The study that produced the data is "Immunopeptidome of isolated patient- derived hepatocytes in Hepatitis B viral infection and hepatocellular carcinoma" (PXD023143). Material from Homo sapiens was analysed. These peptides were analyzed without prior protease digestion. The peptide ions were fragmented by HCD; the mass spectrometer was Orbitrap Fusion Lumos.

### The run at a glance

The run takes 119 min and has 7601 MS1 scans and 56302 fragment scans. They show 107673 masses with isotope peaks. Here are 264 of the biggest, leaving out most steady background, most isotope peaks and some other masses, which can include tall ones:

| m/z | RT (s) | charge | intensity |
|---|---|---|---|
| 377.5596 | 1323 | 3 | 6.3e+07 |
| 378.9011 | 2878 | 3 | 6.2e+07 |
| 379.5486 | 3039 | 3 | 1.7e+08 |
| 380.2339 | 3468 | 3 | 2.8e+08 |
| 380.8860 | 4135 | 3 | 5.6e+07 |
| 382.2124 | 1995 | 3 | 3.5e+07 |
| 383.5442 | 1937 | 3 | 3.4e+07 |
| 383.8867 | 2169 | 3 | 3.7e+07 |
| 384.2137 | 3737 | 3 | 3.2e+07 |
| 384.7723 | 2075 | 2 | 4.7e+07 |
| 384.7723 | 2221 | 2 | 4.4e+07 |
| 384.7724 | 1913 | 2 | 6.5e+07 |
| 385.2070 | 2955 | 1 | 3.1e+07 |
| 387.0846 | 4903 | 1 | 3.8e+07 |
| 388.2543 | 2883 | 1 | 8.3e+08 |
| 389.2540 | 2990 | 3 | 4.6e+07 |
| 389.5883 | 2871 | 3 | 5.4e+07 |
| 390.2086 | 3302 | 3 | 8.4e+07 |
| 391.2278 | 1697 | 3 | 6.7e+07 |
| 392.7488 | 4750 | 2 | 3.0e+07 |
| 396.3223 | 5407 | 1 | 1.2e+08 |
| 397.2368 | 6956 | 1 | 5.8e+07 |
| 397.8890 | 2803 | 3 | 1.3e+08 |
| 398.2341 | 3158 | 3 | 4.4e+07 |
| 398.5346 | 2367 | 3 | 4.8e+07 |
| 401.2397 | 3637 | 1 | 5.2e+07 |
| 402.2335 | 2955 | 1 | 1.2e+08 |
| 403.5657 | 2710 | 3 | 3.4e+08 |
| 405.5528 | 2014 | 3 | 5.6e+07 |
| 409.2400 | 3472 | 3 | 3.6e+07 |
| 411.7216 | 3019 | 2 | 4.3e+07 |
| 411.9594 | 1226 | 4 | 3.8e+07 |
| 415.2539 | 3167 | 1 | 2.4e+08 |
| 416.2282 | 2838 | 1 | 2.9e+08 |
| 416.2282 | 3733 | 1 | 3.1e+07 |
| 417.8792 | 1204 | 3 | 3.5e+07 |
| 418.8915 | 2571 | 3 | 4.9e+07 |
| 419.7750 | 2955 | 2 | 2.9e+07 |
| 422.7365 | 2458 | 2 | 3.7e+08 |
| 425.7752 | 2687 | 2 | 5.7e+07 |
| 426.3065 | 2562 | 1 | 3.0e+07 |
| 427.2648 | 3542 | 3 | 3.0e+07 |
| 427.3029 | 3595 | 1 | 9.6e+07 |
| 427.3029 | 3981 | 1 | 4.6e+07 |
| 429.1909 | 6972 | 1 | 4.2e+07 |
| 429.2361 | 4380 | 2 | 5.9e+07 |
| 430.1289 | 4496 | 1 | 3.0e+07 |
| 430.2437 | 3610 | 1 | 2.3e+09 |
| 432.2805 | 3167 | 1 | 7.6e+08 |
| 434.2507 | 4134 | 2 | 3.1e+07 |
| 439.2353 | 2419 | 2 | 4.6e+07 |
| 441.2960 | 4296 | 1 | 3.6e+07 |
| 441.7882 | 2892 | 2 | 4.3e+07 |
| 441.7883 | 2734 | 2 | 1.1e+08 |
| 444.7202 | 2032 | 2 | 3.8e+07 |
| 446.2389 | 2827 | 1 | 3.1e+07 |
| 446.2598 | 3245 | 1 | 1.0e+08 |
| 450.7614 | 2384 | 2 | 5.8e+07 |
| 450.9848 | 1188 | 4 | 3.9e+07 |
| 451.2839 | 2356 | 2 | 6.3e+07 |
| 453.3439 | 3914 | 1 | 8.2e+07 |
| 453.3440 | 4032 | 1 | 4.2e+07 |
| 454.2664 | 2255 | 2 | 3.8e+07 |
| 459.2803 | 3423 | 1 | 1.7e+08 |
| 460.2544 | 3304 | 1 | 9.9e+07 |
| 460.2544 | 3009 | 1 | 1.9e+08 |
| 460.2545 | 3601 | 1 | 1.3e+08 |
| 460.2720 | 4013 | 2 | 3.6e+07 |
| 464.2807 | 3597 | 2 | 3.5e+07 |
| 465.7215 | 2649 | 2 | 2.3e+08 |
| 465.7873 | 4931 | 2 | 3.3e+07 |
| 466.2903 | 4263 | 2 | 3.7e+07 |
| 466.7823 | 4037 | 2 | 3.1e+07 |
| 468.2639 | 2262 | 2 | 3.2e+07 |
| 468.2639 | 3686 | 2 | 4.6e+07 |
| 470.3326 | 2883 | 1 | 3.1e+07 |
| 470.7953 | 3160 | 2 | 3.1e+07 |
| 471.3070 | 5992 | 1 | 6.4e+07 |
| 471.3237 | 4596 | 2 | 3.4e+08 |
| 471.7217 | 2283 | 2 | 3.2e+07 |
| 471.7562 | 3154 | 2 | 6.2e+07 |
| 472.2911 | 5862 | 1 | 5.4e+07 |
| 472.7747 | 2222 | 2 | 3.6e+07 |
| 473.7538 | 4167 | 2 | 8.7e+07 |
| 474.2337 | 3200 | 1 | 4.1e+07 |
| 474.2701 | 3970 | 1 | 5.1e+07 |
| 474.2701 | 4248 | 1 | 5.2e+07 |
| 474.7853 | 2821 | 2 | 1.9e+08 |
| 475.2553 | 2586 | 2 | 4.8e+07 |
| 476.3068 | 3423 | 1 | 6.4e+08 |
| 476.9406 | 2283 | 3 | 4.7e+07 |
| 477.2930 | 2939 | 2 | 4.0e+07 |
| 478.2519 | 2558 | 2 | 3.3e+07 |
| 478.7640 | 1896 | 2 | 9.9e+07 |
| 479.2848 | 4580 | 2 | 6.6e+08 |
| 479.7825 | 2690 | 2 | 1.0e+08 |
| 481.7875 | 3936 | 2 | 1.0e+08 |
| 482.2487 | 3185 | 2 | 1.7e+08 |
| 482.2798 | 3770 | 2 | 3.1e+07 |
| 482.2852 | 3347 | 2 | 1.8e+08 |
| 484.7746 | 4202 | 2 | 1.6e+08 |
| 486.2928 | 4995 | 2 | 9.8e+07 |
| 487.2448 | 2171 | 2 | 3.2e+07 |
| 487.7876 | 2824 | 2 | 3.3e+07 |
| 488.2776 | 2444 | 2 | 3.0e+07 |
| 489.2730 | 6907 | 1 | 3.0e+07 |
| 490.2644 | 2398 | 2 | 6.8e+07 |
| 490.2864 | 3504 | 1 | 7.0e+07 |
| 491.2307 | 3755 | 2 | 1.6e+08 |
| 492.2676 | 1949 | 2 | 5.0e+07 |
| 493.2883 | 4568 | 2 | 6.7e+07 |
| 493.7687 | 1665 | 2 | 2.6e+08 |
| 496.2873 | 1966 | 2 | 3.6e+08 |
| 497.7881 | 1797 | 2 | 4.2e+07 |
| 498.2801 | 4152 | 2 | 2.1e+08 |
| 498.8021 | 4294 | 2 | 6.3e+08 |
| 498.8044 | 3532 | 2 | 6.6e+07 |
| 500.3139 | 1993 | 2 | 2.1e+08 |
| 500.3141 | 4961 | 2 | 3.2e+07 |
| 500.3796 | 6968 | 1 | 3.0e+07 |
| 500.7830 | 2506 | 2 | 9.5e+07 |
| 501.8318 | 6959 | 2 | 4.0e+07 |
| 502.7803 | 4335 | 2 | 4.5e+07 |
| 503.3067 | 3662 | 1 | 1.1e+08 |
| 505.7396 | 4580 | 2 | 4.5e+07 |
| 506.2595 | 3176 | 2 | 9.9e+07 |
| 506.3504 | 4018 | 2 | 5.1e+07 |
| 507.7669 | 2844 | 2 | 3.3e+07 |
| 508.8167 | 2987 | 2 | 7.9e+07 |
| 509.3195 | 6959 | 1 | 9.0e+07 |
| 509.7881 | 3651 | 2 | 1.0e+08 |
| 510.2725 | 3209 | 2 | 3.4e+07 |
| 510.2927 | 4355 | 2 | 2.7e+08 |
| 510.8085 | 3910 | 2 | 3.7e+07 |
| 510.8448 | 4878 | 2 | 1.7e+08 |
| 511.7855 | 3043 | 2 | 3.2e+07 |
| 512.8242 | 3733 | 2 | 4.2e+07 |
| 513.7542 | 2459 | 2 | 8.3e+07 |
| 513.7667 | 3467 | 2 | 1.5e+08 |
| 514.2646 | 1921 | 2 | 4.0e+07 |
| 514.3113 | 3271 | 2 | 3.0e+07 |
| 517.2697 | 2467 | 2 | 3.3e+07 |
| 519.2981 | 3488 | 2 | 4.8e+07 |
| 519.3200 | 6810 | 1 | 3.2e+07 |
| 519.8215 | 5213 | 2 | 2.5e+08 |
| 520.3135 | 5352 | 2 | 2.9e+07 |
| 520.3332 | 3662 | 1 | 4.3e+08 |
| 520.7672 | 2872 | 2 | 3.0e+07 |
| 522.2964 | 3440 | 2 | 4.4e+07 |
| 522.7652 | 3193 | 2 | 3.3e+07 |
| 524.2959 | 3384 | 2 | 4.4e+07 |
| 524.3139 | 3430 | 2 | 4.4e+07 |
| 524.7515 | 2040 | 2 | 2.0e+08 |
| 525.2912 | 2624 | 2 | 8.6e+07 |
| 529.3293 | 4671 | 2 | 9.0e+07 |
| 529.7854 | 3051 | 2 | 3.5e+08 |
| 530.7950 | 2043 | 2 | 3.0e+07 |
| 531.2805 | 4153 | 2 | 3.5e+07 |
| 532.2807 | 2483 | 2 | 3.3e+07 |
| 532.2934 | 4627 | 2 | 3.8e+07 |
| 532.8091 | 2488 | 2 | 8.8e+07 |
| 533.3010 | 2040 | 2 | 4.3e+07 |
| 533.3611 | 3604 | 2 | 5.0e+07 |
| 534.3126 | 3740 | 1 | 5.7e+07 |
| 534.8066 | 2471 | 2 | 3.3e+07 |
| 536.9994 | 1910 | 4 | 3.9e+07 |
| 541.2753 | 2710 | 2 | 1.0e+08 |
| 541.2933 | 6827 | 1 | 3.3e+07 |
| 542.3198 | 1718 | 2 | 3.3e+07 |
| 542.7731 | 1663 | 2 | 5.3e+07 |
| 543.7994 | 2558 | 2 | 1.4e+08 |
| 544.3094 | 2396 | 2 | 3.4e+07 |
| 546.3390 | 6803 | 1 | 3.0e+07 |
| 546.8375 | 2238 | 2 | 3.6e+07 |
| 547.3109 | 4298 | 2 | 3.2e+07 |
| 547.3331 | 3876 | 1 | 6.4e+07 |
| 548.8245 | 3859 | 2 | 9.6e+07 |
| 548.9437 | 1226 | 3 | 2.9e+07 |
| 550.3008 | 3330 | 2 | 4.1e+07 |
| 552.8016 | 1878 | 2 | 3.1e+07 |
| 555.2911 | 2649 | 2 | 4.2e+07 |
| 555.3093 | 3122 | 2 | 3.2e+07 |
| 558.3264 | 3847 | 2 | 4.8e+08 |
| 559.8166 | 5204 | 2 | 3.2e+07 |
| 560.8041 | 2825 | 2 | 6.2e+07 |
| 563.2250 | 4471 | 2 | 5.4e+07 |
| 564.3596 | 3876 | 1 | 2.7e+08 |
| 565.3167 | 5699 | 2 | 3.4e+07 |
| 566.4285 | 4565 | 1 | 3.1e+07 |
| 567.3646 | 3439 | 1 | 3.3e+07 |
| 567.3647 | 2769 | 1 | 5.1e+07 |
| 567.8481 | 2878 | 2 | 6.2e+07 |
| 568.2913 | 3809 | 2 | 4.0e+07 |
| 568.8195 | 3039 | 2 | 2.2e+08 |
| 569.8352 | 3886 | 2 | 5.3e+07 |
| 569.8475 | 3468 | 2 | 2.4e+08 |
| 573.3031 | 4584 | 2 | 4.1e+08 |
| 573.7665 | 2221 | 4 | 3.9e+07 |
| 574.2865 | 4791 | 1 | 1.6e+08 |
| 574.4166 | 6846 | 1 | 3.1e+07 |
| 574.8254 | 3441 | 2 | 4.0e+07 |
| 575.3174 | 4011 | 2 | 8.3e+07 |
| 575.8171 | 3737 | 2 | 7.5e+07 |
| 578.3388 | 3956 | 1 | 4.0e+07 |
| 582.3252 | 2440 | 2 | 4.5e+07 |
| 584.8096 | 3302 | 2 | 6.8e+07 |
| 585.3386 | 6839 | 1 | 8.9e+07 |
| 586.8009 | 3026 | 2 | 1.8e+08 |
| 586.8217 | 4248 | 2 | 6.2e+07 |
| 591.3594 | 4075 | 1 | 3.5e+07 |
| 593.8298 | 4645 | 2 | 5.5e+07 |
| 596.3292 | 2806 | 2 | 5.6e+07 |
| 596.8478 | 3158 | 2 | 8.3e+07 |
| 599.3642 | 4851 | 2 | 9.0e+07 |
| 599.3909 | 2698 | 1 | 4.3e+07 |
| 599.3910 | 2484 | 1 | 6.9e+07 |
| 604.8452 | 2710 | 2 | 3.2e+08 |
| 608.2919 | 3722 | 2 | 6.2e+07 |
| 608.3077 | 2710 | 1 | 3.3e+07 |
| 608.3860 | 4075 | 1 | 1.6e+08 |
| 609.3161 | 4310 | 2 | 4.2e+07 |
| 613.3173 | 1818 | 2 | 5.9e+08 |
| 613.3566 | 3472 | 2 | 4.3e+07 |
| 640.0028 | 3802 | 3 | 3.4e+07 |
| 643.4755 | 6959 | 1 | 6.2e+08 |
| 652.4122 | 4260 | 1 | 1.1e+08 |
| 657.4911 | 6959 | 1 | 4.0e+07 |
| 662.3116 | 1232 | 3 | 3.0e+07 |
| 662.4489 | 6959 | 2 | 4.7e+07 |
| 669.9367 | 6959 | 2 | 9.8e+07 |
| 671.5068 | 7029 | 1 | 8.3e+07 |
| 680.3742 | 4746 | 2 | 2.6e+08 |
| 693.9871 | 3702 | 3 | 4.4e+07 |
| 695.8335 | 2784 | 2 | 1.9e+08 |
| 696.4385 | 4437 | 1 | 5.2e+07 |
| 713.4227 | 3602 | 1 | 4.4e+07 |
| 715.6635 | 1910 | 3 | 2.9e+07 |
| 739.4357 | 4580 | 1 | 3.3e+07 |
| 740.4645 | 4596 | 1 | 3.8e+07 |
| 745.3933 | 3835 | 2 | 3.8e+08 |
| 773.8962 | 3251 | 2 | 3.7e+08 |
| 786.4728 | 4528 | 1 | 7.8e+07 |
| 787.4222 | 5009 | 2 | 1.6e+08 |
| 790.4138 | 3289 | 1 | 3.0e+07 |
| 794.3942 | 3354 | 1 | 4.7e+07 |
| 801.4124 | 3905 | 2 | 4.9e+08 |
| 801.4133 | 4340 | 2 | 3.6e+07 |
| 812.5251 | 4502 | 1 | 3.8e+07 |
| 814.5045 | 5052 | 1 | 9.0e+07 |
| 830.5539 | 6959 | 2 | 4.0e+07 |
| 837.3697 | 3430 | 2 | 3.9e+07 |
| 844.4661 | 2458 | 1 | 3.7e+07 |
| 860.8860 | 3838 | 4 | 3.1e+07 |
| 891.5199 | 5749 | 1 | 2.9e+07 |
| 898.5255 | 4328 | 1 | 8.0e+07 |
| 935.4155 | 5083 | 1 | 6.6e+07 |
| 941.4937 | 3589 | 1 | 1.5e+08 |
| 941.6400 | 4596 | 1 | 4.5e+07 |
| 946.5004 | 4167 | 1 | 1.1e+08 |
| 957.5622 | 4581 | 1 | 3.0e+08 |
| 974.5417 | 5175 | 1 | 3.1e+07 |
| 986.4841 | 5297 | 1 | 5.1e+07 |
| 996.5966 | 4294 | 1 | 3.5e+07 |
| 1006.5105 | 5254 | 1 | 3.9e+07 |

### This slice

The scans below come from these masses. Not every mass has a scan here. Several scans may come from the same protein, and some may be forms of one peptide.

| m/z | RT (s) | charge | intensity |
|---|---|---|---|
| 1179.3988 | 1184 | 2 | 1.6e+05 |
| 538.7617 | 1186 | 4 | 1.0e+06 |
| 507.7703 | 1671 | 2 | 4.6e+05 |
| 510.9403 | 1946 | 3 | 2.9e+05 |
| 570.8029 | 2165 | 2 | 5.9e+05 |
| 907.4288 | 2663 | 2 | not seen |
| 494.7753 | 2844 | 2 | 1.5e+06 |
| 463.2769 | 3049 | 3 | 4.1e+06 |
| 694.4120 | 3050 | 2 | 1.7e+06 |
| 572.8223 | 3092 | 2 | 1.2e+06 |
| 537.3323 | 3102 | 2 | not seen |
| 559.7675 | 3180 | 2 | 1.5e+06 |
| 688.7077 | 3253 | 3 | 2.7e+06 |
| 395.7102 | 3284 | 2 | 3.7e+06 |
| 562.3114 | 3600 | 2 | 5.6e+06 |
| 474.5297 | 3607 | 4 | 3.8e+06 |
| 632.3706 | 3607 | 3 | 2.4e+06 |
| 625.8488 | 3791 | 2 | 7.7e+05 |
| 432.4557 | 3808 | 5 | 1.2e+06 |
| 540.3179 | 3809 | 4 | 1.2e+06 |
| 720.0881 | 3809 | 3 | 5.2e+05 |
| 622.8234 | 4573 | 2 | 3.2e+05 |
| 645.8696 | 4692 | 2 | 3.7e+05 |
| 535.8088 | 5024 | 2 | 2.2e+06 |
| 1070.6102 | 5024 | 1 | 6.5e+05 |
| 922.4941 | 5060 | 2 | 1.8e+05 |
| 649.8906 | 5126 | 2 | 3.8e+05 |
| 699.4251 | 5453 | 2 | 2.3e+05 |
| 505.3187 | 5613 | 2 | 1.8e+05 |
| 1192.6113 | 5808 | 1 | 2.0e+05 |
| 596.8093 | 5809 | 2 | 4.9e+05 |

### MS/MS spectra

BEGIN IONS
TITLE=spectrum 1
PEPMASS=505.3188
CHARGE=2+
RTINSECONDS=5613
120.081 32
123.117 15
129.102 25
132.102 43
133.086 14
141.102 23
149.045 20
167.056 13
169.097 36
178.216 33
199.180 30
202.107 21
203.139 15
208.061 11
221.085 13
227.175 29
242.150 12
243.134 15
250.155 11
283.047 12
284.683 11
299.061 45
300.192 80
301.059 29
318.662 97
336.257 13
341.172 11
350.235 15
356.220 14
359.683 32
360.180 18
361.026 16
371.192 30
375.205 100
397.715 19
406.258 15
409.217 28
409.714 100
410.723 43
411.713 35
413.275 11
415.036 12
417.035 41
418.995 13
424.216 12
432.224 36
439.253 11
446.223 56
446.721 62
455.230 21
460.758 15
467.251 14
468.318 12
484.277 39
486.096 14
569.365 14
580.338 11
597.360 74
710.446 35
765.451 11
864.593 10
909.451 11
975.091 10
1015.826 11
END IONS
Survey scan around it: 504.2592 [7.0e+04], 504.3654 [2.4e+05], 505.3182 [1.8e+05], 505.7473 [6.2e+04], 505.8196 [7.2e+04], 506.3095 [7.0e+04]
Sequence: LLEQLLPAL (confident)
Source protein: Condensin-2 complex subunit G2 (NCAPG2, Q86XI2)
Peak assignments:
132.10  y1
199.18  a2
203.14  y2
227.18  b2
300.19  y3
356.22  b3
371.19  int(LEQ)
413.28  y4
467.25  b4-NH3
484.28  b4
569.37  a5
580.34  b5-NH3
597.36  b5
710.45  b6
765.45  y7-H2O

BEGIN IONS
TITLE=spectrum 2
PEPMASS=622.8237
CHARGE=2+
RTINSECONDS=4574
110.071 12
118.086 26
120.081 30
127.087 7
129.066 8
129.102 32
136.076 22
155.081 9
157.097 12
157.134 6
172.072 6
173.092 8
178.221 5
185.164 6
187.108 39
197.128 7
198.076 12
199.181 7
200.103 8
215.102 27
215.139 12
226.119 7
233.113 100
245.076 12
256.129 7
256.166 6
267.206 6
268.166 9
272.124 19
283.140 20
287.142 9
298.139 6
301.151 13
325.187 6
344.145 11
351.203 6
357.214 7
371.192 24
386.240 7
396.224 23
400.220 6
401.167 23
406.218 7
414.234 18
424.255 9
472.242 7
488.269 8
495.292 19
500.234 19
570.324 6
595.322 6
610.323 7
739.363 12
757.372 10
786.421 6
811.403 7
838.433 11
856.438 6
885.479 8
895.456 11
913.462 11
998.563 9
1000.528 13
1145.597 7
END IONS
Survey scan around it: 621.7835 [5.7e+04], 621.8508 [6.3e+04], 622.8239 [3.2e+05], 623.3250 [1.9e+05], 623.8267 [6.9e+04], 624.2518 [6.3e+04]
Sequence: GAATLVDEVGVDV (confident)
Source protein: Trifunctional enzyme subunit alpha, mitochondrial (HADHA, P40939)
Peak assignments:
118.09  y1
129.07  b2
129.10  int(VG-CO)
155.08  int(AT-H2O)
157.10  int(VG)
173.09  int(AT)
197.13  int(TL-H2O)
200.10  b3
215.10  y2-H2O
215.14  int(TL)
233.11  y2
245.08  int(DE)
256.17  int(VGV)
272.12  int(GVD)
283.14  b4-H2O
301.15  b4
344.15  int(VDE)
357.21  int(AATL)
371.19  y4-H2O
386.24  a5
396.22  b5-H2O
401.17  int(DEVG)
414.23  b5
488.27  y5
495.29  b6-H2O
610.32  b7-H2O
739.36  b8-H2O
757.37  b8
838.43  b9-H2O
856.44  b9
895.46  b10-H2O
913.46  b10

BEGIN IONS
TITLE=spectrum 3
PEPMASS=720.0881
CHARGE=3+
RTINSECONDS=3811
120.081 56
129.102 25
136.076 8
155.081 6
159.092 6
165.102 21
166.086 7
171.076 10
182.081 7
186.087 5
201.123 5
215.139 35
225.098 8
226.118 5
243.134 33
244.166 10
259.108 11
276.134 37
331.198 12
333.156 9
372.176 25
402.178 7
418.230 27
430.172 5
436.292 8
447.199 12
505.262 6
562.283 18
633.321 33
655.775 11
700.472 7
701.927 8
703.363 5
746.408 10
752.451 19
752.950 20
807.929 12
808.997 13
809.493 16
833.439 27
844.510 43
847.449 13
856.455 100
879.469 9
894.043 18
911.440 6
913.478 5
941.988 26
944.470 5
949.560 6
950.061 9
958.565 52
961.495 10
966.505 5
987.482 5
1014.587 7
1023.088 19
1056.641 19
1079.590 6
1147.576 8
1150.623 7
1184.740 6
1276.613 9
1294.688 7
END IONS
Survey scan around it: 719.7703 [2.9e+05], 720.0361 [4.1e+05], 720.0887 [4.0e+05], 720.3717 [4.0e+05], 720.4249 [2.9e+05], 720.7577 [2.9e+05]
Sequence: LEEVAITFAKGLADKKISPK (confident)
Source protein: Trifunctional enzyme subunit alpha, mitochondrial (HADHA, P40939)
Peak assignments:
120.08  Imm-F
129.10  y1-H2O
215.14  a2
243.13  b2
244.17  y2
331.20  y3
372.18  b3
700.47  y6
701.93  y13(2+)
752.45  y14(2+)
752.95  y14(2+) isotope
809.00  y15(2+)
809.49  y15(2+) isotope
844.51  y16(2+)
894.04  y17(2+)
949.56  y18-H2O(2+)
950.06  y18-H2O(2+) isotope
958.57  y18(2+)
1023.09  y19(2+)
1056.64  y10
1184.74  y11

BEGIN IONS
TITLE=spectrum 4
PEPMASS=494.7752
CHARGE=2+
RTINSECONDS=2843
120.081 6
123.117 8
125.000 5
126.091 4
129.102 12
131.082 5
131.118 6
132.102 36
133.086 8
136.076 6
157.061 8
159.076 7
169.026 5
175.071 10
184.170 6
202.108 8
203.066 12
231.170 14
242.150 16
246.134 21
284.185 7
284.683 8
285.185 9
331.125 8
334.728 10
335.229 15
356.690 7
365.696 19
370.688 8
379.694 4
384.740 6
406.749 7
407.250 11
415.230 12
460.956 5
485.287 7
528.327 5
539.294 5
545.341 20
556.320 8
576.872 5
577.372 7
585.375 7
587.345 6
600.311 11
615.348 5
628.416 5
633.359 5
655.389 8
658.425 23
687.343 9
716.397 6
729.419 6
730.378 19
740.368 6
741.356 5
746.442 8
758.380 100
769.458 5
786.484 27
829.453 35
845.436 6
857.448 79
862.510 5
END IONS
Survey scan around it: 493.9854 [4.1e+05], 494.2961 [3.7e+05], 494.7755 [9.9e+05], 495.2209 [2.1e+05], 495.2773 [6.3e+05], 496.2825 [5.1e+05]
Sequence: SDQIRSAVL (confident)
Source protein: Trifunctional enzyme subunit alpha, mitochondrial (HADHA, P40939)
Peak assignments:
131.08  int(SA-CO)
132.10  y1
159.08  int(SA)
175.07  a2
203.07  b2
231.17  y2
242.15  int(QI)
331.13  b3
370.69  b7-H2O(2+)
379.69  b7(2+)
384.74  y7-H2O(2+)
485.29  int(QIRS)
545.34  y5
600.31  b5
658.43  y6
687.34  b6
740.37  b7-H2O
741.36  b7-NH3
758.38  b7
769.46  y7-NH3
786.48  y7
829.45  a8
857.45  b8

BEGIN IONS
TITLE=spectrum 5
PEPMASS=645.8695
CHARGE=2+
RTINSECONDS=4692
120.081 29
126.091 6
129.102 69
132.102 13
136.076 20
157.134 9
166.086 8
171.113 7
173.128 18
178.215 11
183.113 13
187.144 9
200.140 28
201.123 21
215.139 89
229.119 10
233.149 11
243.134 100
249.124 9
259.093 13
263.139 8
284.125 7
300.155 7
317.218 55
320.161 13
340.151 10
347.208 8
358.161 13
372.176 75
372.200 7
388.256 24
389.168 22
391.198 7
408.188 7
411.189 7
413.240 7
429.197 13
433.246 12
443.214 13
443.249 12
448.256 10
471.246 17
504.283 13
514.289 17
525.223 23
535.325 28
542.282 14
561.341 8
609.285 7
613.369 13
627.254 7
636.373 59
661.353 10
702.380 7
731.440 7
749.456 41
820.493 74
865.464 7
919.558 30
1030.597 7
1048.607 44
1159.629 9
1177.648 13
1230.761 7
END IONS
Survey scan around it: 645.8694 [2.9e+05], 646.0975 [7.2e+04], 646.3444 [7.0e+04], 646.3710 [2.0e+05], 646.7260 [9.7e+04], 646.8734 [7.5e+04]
Compared with scan 3, this peptide measures about 867.52 Da lighter. Shared peaks include scan 3's b2 and b3. Moved by the same mass: that scan's y11 to 317.22 (y3 here).
Sequence: LEEVAITFAKGL (confident)
Source protein: Trifunctional enzyme subunit alpha, mitochondrial (HADHA, P40939)
Peak assignments:
120.08  Imm-F
132.10  y1
171.11  y2-H2O
200.14  int(AK)
201.12  int(EV-CO)
215.14  a2
229.12  int(EV)
243.13  b2
249.12  int(TF)
259.09  int(EE)
300.16  int(EVA)
317.22  y3
320.16  int(TFA)
340.15  int(EEV-H2O)
347.21  int(FAK)
358.16  int(EEV)
372.18  b3
388.26  y4
413.24  int(EVAI)
429.20  int(EEVA)
433.25  int(AITF)
443.25  a4
448.26  int(TFAK)
471.25  b4
514.29  a5
535.33  y5
542.28  b5
636.37  y6
731.44  y7-H2O
749.46  y7
820.49  y8
919.56  y9
1030.60  y10-H2O
1048.61  y10
1159.63  b11
1177.65  y11

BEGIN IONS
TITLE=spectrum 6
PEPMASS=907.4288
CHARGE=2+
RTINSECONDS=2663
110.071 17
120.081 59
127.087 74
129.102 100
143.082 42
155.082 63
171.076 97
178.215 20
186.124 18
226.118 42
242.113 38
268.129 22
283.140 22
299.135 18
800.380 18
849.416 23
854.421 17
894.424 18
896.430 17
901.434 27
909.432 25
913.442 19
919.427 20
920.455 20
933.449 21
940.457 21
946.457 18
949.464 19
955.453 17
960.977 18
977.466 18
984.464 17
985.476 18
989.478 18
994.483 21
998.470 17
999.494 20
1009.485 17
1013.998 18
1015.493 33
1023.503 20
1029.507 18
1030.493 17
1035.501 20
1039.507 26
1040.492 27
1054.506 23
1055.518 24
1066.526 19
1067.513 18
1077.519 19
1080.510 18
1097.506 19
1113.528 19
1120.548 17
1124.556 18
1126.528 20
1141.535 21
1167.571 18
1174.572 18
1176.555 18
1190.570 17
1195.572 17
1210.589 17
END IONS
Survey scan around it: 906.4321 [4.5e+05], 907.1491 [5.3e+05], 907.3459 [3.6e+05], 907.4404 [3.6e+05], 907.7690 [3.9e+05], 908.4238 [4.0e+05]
Sequence: unassigned

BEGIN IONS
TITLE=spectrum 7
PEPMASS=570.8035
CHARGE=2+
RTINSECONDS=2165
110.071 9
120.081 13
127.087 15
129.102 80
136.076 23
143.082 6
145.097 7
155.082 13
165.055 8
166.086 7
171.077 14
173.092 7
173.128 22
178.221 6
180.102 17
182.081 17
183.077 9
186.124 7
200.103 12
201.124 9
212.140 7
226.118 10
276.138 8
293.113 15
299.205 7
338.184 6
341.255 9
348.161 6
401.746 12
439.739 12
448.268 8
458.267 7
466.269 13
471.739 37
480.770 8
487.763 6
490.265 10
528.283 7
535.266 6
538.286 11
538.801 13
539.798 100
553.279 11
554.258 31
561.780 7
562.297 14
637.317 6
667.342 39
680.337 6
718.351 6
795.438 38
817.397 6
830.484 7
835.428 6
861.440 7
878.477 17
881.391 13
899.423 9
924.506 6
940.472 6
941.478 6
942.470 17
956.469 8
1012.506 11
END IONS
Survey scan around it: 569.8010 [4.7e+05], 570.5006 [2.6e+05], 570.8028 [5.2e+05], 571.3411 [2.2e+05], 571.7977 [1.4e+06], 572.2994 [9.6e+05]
Sequence: KLVKDM(+15.99)VEY (probable)
Source protein: Afamin (AFM, P43652)
Peak assignments:
136.08  Imm-Y
182.08  y1
293.11  y2-H2O
341.26  b3
538.80  precursor-CH4SO(2+)
562.30  precursor-NH3(2+)
830.48  b7
835.43  y7-CH4SO
899.42  y7
1012.51  y8

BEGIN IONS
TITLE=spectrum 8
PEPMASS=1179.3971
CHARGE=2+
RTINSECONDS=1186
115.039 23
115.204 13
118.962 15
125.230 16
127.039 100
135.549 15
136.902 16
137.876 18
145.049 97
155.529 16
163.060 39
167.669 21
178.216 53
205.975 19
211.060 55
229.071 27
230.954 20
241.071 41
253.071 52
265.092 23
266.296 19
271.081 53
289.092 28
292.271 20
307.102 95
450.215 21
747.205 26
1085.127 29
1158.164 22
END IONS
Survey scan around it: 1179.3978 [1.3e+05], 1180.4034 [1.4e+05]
Sequence: none found

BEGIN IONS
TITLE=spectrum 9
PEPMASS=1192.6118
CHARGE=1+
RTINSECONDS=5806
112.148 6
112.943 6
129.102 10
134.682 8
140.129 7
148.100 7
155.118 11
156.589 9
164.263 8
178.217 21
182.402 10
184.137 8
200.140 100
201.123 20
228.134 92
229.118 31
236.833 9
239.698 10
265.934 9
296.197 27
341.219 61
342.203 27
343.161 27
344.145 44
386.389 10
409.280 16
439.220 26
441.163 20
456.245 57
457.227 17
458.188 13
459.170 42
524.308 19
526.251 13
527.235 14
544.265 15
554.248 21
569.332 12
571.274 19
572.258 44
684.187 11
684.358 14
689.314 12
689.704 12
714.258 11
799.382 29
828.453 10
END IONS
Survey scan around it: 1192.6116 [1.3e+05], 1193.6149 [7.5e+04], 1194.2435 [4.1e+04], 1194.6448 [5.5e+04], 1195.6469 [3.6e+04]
Sequence: NLIDLDDLYV (confident)
Source protein: THO complex subunit 2 (THOC2, Q8NI27)
Peak assignments:
200.14  a2
228.13  b2
341.22  b3
342.20  int(LID)
344.15  int(DLD)
456.25  b4
457.23  int(IDLD)
459.17  int(DLDD)
569.33  b5
684.36  b6
799.38  b7

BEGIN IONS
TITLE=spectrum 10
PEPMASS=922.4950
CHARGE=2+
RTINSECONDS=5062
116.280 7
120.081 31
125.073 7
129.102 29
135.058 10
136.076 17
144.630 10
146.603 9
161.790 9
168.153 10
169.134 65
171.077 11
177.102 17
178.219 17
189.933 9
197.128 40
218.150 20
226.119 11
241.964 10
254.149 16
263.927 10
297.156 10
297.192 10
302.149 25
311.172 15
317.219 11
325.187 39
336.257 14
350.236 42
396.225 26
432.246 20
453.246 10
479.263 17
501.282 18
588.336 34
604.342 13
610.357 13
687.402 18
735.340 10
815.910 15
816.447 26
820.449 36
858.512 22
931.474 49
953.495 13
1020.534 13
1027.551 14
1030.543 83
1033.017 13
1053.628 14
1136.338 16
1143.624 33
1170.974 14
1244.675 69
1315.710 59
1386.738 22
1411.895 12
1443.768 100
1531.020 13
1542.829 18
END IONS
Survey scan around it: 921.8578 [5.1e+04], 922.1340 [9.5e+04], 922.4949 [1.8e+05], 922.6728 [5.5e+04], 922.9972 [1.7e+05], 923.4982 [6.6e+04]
Sequence: GFPVGAATLVDEVGVDVAK (confident)
Source protein: Trifunctional enzyme subunit alpha, mitochondrial (HADHA, P40939)
Peak assignments:
120.08  Imm-F
129.10  y1-H2O
169.13  int(PV-CO)
177.10  a2
197.13  int(PV)
218.15  y2
254.15  int(PVG)
302.15  b3
317.22  y3
325.19  int(PVGA)
396.23  int(PVGAA)
432.25  y4
588.34  y6
687.40  y7
816.45  y8
820.45  y17(2+)
931.47  y9
1030.54  y10
1143.62  y11
1244.68  y12
1315.71  y13
1386.74  y14
1443.77  y15
1542.83  y16

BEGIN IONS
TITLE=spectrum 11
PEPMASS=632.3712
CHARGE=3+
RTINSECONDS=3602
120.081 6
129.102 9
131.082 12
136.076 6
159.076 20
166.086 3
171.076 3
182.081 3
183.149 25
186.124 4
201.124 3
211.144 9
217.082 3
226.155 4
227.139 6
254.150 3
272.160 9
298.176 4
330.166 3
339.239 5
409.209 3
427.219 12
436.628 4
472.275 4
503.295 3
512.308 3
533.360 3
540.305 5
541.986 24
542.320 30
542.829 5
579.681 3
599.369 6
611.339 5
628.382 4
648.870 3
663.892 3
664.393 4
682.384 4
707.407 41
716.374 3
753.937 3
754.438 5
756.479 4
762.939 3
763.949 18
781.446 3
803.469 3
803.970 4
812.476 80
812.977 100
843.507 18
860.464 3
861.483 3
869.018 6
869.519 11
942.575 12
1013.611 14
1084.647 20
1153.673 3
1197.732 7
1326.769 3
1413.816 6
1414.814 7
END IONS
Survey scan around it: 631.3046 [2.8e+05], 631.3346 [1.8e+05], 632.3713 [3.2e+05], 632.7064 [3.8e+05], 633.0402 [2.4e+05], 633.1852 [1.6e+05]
Sequence: SALPISEIAAVSKRPEKV (confident)
Source protein: Trifunctional enzyme subunit alpha, mitochondrial (HADHA, P40939)
Peak assignments:
131.08  a2
159.08  b2
183.15  int(LP-CO)
201.12  int(IS)
211.14  int(LP)
217.08  int(SE)
254.15  b3-H2O
272.16  b3
298.18  int(PIS)
330.17  int(ISE)
427.22  int(PISE)
472.28  y4
540.31  int(PISEI)
541.99  y15(3+)
542.32  y15(3+) isotope
542.83  y10(2+)
579.68  y16(3+)
599.37  y11(2+)
611.34  int(PISEIA)
628.38  y5
663.89  y12(2+)
664.39  y12(2+) isotope
707.41  y13(2+)
756.48  y6
763.95  y14(2+)
803.47  y15-H2O(2+)
803.97  y15-NH3(2+)
812.48  y15(2+)
812.98  y15(2+) isotope
843.51  y7
869.02  y16(2+)
869.52  y16(2+) isotope
942.58  y8
1013.61  y9
1084.65  y10
1197.73  y11
1326.77  y12
1413.82  y13
1414.81  y13 isotope

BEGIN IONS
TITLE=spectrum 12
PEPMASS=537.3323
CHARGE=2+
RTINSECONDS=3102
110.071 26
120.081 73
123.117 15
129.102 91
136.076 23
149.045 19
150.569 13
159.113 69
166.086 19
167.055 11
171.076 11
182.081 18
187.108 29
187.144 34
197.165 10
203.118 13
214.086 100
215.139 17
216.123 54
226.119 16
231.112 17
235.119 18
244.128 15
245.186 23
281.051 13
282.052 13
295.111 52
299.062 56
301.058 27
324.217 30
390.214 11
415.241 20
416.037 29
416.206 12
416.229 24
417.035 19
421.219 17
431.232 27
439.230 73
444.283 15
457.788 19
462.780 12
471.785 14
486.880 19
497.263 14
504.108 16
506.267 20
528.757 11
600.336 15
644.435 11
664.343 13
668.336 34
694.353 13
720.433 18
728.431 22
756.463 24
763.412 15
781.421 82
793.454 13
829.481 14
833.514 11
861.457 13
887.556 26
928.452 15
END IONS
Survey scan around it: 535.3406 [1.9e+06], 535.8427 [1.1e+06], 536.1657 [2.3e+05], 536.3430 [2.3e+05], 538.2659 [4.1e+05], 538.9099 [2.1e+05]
Sequence: SVDKGLKTIL (confident)
Source protein: Trifunctional enzyme subunit alpha, mitochondrial (HADHA, P40939)
Peak assignments:
159.11  a2
187.11  b2
244.13  b5(2+)
245.19  y2
415.24  b8(2+)
444.28  y8(2+)
462.78  b9-H2O(2+)
471.79  b9(2+)
600.34  b6
644.44  y6
728.43  b7
829.48  b8
887.56  y8

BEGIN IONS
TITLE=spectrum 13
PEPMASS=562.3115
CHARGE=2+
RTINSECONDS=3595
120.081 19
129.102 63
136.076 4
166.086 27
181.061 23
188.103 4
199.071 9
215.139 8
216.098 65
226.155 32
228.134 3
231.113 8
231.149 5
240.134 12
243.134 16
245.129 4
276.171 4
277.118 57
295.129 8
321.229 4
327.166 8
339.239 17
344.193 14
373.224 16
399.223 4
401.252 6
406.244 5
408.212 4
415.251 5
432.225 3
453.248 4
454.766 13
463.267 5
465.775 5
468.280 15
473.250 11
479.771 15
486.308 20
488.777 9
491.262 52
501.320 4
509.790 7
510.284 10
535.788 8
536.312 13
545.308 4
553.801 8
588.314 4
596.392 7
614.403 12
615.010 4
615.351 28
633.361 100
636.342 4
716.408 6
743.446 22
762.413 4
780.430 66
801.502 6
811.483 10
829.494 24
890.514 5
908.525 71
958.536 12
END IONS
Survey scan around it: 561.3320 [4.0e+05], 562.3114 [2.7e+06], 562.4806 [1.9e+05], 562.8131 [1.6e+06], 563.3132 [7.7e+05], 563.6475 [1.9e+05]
Sequence: SQKFPKIEF (confident)
Source protein: Afamin (AFM, P43652)
Peak assignments:
120.08  Imm-F
166.09  y1
188.10  a2
199.07  b2-NH3
215.14  int(IE-CO)
216.10  b2
226.16  int(PK)
243.13  int(IE)
245.13  int(FP)
276.17  int(KF)
277.12  y2-H2O
295.13  y2
327.17  b3-NH3
339.24  int(PKI)
344.19  b3
373.22  int(KFP)
406.24  b7-H2O(2+)
408.21  y3
415.25  b7(2+)
454.77  y7(2+)
463.27  a4
468.28  int(PKIE)
473.25  b4-H2O
479.77  b8(2+)
486.31  int(FPKI)
491.26  b4
501.32  int(KFPK)
509.79  y8-H2O(2+)
510.28  y8-NH3(2+)
536.31  y4
553.80  precursor-NH3(2+)
588.31  b5
615.35  y5-H2O
633.36  y5
716.41  b6
762.41  y6-H2O
780.43  y6
801.50  a7
811.48  b7-H2O
829.49  b7
890.51  y7-H2O
908.53  y7
958.54  b8

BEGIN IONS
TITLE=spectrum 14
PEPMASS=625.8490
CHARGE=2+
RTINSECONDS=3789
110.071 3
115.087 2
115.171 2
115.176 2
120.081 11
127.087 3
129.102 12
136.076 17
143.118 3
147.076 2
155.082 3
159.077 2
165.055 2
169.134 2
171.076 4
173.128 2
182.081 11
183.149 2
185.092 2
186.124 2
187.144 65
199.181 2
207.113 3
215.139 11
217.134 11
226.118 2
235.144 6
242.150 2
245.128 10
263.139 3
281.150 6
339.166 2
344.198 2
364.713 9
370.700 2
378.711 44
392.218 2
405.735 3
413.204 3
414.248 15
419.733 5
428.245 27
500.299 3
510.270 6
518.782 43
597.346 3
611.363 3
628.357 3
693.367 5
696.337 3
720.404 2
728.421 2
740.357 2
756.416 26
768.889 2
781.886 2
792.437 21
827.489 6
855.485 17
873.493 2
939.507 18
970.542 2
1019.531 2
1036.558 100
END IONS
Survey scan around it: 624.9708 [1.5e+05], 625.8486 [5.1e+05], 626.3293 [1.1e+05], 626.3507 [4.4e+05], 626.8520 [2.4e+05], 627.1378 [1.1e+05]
Sequence: TIPFVRQQVY (confident)
Source protein: Trifunctional enzyme subunit alpha, mitochondrial (HADHA, P40939)
Peak assignments:
120.08  Imm-F
136.08  Imm-Y
182.08  y1
187.14  a2
215.14  b2
217.13  int(PF-CO)
245.13  int(PF)
263.14  y2-H2O
281.15  y2
344.20  int(PFV)
500.30  int(PFVR)
510.27  y8-NH3(2+)
518.78  y8(2+)
628.36  int(PFVRQ)
693.37  y5
756.42  int(PFVRQQ)
792.44  y6
939.51  y7
970.54  b8
1019.53  y8-NH3
1036.56  y8

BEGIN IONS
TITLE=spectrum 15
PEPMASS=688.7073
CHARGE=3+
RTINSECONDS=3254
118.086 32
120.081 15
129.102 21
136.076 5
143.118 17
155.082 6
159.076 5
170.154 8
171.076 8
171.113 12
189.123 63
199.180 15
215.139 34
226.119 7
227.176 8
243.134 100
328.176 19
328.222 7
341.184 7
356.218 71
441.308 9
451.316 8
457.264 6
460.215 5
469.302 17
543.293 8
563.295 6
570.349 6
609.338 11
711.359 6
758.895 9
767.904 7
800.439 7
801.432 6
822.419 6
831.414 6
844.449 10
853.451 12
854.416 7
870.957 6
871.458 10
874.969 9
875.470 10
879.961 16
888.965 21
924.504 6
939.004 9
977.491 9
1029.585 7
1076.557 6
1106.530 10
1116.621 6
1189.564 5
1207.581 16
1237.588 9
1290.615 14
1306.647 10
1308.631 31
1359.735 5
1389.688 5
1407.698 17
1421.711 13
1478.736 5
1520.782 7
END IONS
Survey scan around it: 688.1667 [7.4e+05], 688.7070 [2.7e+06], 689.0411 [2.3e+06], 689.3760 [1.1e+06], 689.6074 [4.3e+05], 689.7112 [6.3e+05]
Sequence: LEIITTEKTSKDTSASAVAV (confident)
Source protein: Trifunctional enzyme subunit alpha, mitochondrial (HADHA, P40939)
Peak assignments:
118.09  y1
159.08  int(SA)
171.11  y2-H2O
189.12  y2
199.18  int(II-CO)
215.14  a2
227.18  int(II)
243.13  b2
328.22  a3
356.22  b3
441.31  a4
457.26  int(EIIT)
469.30  b4
570.35  b5
800.44  b7
844.45  b16-H2O(2+)
853.45  b16(2+)
879.96  b17-H2O(2+)
888.97  b17(2+)
1029.59  b9
1116.62  b10
1359.74  b12

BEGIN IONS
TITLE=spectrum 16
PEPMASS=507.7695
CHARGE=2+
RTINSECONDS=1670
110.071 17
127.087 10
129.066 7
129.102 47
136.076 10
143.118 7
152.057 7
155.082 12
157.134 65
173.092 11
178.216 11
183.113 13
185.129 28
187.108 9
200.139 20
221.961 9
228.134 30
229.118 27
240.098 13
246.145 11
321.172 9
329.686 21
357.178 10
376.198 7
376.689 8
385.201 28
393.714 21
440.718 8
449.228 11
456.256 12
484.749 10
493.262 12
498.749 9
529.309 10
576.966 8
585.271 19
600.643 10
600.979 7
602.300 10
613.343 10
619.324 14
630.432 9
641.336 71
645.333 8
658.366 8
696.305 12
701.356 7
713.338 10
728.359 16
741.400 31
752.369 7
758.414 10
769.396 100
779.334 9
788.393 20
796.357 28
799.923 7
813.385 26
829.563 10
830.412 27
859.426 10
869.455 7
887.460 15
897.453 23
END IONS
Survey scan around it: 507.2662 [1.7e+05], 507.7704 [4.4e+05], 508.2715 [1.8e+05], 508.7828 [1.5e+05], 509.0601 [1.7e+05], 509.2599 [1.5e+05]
Sequence: ALDRGQQQV (confident)
Source protein: Trifunctional enzyme subunit alpha, mitochondrial (HADHA, P40939)
Peak assignments:
157.13  a2
185.13  b2
228.13  y2-H2O
229.12  y2-NH3
246.15  y2
321.17  b6(2+)
357.18  y3-NH3
376.20  b7-H2O(2+)
376.69  b7-NH3(2+)
385.20  b7(2+)
440.72  b8-NH3(2+)
449.23  b8(2+)
456.26  b4
613.34  a6
641.34  b6
741.40  a7
752.37  b7-NH3
769.40  b7
813.39  y7-NH3
830.41  y7
869.46  a8
897.45  b8

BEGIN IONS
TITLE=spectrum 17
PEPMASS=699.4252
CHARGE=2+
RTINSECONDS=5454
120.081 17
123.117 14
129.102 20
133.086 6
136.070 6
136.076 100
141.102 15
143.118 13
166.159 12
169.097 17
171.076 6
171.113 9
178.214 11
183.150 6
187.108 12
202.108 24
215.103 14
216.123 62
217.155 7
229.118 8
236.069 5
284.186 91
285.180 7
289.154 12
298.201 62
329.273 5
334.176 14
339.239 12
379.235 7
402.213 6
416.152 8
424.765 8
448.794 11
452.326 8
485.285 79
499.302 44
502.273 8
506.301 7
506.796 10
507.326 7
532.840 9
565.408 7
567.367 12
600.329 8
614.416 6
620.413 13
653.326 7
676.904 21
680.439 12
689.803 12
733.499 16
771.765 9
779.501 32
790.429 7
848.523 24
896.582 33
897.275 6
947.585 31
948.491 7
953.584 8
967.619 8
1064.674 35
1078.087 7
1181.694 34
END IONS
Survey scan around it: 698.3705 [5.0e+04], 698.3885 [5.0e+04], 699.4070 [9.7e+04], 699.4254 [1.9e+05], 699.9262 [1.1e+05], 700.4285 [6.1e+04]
Sequence: GLYPAPLKIIDVV (confident)
Source protein: Trifunctional enzyme subunit alpha, mitochondrial (HADHA, P40939)
Peak assignments:
136.08  Imm-Y
143.12  a2
171.11  b2
217.16  y2
334.18  b3
339.24  int(PLK)
379.24  int(PAPL)
448.79  y8(2+)
452.33  int(PLKI)
507.33  int(PAPLK)
532.84  y10(2+)
565.41  int(PLKII)
620.41  int(PAPLKI)
680.44  int(PLKIID)
896.58  y8
953.58  b9
967.62  y9
1064.67  y10
1181.69  b11

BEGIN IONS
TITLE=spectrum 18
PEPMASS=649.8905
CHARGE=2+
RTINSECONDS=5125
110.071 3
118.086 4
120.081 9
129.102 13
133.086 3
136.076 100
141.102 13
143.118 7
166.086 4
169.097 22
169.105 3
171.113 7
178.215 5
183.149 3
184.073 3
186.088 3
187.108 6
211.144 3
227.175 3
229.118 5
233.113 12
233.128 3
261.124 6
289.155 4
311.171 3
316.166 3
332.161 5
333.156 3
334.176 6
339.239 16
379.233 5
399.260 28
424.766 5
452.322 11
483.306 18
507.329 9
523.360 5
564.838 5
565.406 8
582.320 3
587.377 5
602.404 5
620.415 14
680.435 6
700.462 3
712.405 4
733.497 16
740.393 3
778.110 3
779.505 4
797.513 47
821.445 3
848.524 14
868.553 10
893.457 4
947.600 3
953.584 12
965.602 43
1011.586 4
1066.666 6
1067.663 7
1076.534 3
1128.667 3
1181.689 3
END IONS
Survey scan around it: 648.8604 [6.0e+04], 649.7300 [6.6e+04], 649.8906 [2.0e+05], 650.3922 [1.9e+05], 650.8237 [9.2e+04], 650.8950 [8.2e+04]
Compared with scan 17, this peptide measures about 99.07 Da lighter. The peaks in common include that scan's b2, b3, b9 and b11. Shifted by that mass, divided by the ion's charge: scan 17's y2 to 118.09 (y1 here), y8 to 797.51 (y7 here), y8(2+) to 399.26 (y7(2+) here), y9 to 868.55 (y8 here), y10 to 965.60 (y9 here).
Sequence: GLYPAPLKIIDV (confident)
Source protein: Trifunctional enzyme subunit alpha, mitochondrial (HADHA, P40939)
Peak assignments:
118.09  y1
136.08  Imm-Y
141.10  int(PA-CO)
143.12  a2
169.10  int(PA)
171.11  b2
183.15  int(PL-CO)
211.14  int(PL)
227.18  int(II)
229.12  int(ID)
233.11  y2
233.13  int(YP-CO)
261.12  int(YP)
316.17  b3-H2O
332.16  int(YPA)
334.18  b3
339.24  int(PLK)
379.23  int(PAPL)
399.26  y7(2+)
452.32  int(PLKI)
483.31  y9(2+)
507.33  int(PAPLK)
564.84  y10(2+)
565.41  int(PLKII)
587.38  y5
620.42  int(PAPLKI)
680.44  int(PLKIID)
700.46  y6
712.41  b7
779.51  y7-H2O
797.51  y7
868.55  y8
947.60  y9-H2O
953.58  b9
965.60  y9
1066.67  b10
1067.66  b10 isotope
1128.67  y10
1181.69  b11

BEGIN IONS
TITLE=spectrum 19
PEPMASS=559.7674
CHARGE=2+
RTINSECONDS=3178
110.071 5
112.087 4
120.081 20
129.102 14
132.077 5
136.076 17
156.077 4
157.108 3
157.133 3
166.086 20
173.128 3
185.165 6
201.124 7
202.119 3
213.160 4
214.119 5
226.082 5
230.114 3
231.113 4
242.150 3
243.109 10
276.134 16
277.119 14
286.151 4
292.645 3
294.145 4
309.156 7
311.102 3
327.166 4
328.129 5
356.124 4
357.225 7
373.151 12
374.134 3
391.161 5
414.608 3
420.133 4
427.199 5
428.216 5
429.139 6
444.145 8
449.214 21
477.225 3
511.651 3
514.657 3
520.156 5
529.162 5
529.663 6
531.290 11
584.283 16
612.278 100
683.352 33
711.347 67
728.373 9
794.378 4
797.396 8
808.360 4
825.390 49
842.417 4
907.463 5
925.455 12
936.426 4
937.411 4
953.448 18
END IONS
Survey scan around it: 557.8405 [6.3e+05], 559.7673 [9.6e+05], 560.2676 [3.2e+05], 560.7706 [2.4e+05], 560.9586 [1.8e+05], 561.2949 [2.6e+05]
Sequence: REYYVNQF (confident)
Source protein: RalBP1-associated Eps domain-containing protein 2 (REPS2, Q8NFH8)
Peak assignments:
112.09  Imm-R-NH3
120.08  Imm-F
136.08  Imm-Y
166.09  y1
214.12  int(VN)
243.11  int(NQ)
276.13  y2-H2O
277.12  y2-NH3
286.15  b2
294.15  y2
391.16  y3-NH3
449.21  b3
477.23  b7(2+)
584.28  a4
612.28  b4
683.35  a5
711.35  b5
797.40  a6
808.36  b6-NH3
825.39  b6
925.46  a7
936.43  b7-NH3
953.45  b7

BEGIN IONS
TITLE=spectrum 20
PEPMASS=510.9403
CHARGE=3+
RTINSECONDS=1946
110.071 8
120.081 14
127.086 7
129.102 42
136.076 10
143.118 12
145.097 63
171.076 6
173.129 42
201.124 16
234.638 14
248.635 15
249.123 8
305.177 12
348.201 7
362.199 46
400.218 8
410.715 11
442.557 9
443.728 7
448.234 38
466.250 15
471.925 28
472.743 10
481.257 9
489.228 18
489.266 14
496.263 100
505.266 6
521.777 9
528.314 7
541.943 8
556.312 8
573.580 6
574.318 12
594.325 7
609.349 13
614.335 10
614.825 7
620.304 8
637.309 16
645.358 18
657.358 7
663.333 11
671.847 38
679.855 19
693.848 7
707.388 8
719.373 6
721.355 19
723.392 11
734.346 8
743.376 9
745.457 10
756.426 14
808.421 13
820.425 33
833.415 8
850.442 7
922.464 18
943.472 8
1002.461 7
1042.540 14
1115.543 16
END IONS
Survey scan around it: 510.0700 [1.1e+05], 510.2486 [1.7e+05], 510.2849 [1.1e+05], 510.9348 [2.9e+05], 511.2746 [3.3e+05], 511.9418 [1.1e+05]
Sequence: TRTHINYGVKGDVA (confident)
Source protein: Trifunctional enzyme subunit alpha, mitochondrial (HADHA, P40939)
Peak assignments:
110.07  Imm-H
136.08  Imm-Y
248.64  b4(2+)
305.18  b5(2+)
362.20  b6(2+)
400.22  int(VKGD)
443.73  b7(2+)
489.27  y5
496.26  b4
505.27  precursor-NH3(3+)
521.78  b9(2+)
609.35  b5
614.34  b11(2+)
645.36  y7
663.33  b12-NH3(2+)
671.85  b12(2+)
723.39  b6
808.42  y8
922.46  y9
943.47  b8
1042.54  b9

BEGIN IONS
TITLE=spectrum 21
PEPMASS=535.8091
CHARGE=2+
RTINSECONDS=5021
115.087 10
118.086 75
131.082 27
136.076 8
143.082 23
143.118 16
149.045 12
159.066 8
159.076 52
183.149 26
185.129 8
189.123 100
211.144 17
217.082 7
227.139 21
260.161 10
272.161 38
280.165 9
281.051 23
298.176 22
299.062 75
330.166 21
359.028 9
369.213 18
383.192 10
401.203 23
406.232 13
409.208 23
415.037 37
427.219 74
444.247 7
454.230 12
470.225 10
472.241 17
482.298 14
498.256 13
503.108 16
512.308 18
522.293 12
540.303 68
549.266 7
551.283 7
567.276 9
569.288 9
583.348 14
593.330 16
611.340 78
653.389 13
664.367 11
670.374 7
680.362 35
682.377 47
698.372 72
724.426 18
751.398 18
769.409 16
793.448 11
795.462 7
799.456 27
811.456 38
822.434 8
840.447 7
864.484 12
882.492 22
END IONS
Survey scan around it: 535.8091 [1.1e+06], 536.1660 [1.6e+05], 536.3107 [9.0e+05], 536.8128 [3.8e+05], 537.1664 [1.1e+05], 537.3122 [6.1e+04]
Compared with scan 11, the neutral mass is about 824.49 Da lighter. Shared peaks include that scan's b2 and b3. Shifted by that mass: that scan's y8 to 118.09 (y1 here), y9 to 189.12 (y2 here), y10 to 260.16 (y3 here).
Sequence: SALPISEIAAV (confident)
Source protein: Trifunctional enzyme subunit alpha, mitochondrial (HADHA, P40939)
Peak assignments:
118.09  y1
131.08  a2
159.08  b2
189.12  y2
260.16  y3
272.16  b3
280.17  int(PIS-H2O)
298.18  int(PIS)
330.17  int(ISE)
369.21  b4
401.20  int(SEIA)
427.22  int(PISE)
482.30  b5
540.30  int(PISEI)
611.34  int(PISEIA)
670.37  a7
680.36  b7-H2O
698.37  b7
793.45  b8-H2O
799.46  y8
811.46  b8
864.48  b9-H2O
882.49  b9

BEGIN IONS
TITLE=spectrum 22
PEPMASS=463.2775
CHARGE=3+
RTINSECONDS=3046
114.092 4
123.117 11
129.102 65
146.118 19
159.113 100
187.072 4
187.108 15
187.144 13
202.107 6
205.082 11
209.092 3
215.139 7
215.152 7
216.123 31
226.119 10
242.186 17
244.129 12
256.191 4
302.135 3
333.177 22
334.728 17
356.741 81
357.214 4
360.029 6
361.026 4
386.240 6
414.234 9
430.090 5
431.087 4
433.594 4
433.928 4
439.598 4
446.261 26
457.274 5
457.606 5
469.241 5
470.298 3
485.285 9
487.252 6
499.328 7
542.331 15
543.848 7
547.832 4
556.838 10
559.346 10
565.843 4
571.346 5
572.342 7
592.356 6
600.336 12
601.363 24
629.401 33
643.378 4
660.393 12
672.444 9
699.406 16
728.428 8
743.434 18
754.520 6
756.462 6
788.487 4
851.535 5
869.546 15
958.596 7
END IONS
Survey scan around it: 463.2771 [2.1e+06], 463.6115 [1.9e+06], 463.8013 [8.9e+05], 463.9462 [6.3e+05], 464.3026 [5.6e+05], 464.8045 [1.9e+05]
Relative to scan 12, this peptide measures about 314.16 Da heavier. Recurring here: that scan's b2, b5(2+), b6 and b7. Moved by the same mass, divided by the ion's charge: scan 12's y2 to 559.35 (y5 here), y6 to 958.60 (y9 here), y8(2+) to 601.36 (y11(2+) here).
Sequence: SVDKGLKTILKDA (confident)
Source protein: Trifunctional enzyme subunit alpha, mitochondrial (HADHA, P40939)
Peak assignments:
159.11  a2
187.07  y2-H2O
187.11  b2
205.08  y2
244.13  b5(2+)
302.14  b3
333.18  y3
357.21  int(LKD)
414.23  int(DKGL)
446.26  y4
457.27  precursor-H2O(3+)
457.61  precursor-NH3(3+)
469.24  b5-H2O
470.30  int(ILKD)
487.25  b5
543.85  y10(2+)
559.35  y5
572.34  a6
592.36  y11-H2O(2+)
600.34  b6
601.36  y11(2+)
660.39  y6
728.43  b7
788.49  y7
958.60  y9

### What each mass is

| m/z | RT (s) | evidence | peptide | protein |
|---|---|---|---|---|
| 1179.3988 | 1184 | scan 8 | unassigned | - |
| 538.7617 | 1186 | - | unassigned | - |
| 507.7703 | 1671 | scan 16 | ALDRGQQQV | HADHA |
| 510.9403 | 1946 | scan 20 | TRTHINYGVKGDVA | HADHA |
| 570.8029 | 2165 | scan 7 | KLVKDM(+15.99)VEY | AFM |
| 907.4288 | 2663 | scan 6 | unassigned | - |
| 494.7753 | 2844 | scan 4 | SDQIRSAVL | HADHA |
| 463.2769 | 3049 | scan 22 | SVDKGLKTILKDA | HADHA |
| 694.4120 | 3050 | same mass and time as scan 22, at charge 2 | SVDKGLKTILKDA | HADHA |
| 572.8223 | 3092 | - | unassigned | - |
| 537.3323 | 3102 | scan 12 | SVDKGLKTIL | HADHA |
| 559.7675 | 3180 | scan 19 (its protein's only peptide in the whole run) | REYYVNQF | REPS2 (rests on one peptide) |
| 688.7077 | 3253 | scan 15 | LEIITTEKTSKDTSASAVAV | HADHA |
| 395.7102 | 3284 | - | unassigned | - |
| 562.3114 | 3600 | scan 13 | SQKFPKIEF | AFM |
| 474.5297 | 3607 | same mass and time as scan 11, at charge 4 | SALPISEIAAVSKRPEKV | HADHA |
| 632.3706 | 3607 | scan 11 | SALPISEIAAVSKRPEKV | HADHA |
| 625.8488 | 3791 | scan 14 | TIPFVRQQVY | HADHA |
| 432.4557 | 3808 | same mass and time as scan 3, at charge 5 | LEEVAITFAKGLADKKISPK | HADHA |
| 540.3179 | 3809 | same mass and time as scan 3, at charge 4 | LEEVAITFAKGLADKKISPK | HADHA |
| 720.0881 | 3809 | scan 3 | LEEVAITFAKGLADKKISPK | HADHA |
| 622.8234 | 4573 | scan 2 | GAATLVDEVGVDV | HADHA |
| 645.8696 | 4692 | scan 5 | LEEVAITFAKGL | HADHA |
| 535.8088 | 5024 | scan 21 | SALPISEIAAV | HADHA |
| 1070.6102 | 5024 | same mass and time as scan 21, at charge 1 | SALPISEIAAV | HADHA |
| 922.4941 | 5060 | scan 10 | GFPVGAATLVDEVGVDVAK | HADHA |
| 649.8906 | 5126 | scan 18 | GLYPAPLKIIDV | HADHA |
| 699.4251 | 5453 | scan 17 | GLYPAPLKIIDVV | HADHA |
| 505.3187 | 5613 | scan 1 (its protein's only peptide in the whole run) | LLEQLLPAL | NCAPG2 (rests on one peptide) |
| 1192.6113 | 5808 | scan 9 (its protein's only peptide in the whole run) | NLIDLDDLYV | THOC2 (rests on one peptide) |
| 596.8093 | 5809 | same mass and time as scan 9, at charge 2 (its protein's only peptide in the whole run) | NLIDLDDLYV | THOC2 (rests on one peptide) |

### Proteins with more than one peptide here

- Scans 2, 3, 4, 5, 10, 11, 12, 14, 15, 16, 17, 18, 20, 21 and 22: 15 peptides of Trifunctional enzyme subunit alpha, mitochondrial (HADHA, P40939). These scans cover residues 37-50, 82-90, 240-259, 274-283, 296-308, 380-392, 396-404, 477-494, 509-528 and 579-597 of its 763 residues.
- Scans 7 and 13: 2 peptides of Afamin (AFM, P43652). These scans cover residues 65-73 and 244-252 of its 599 residues.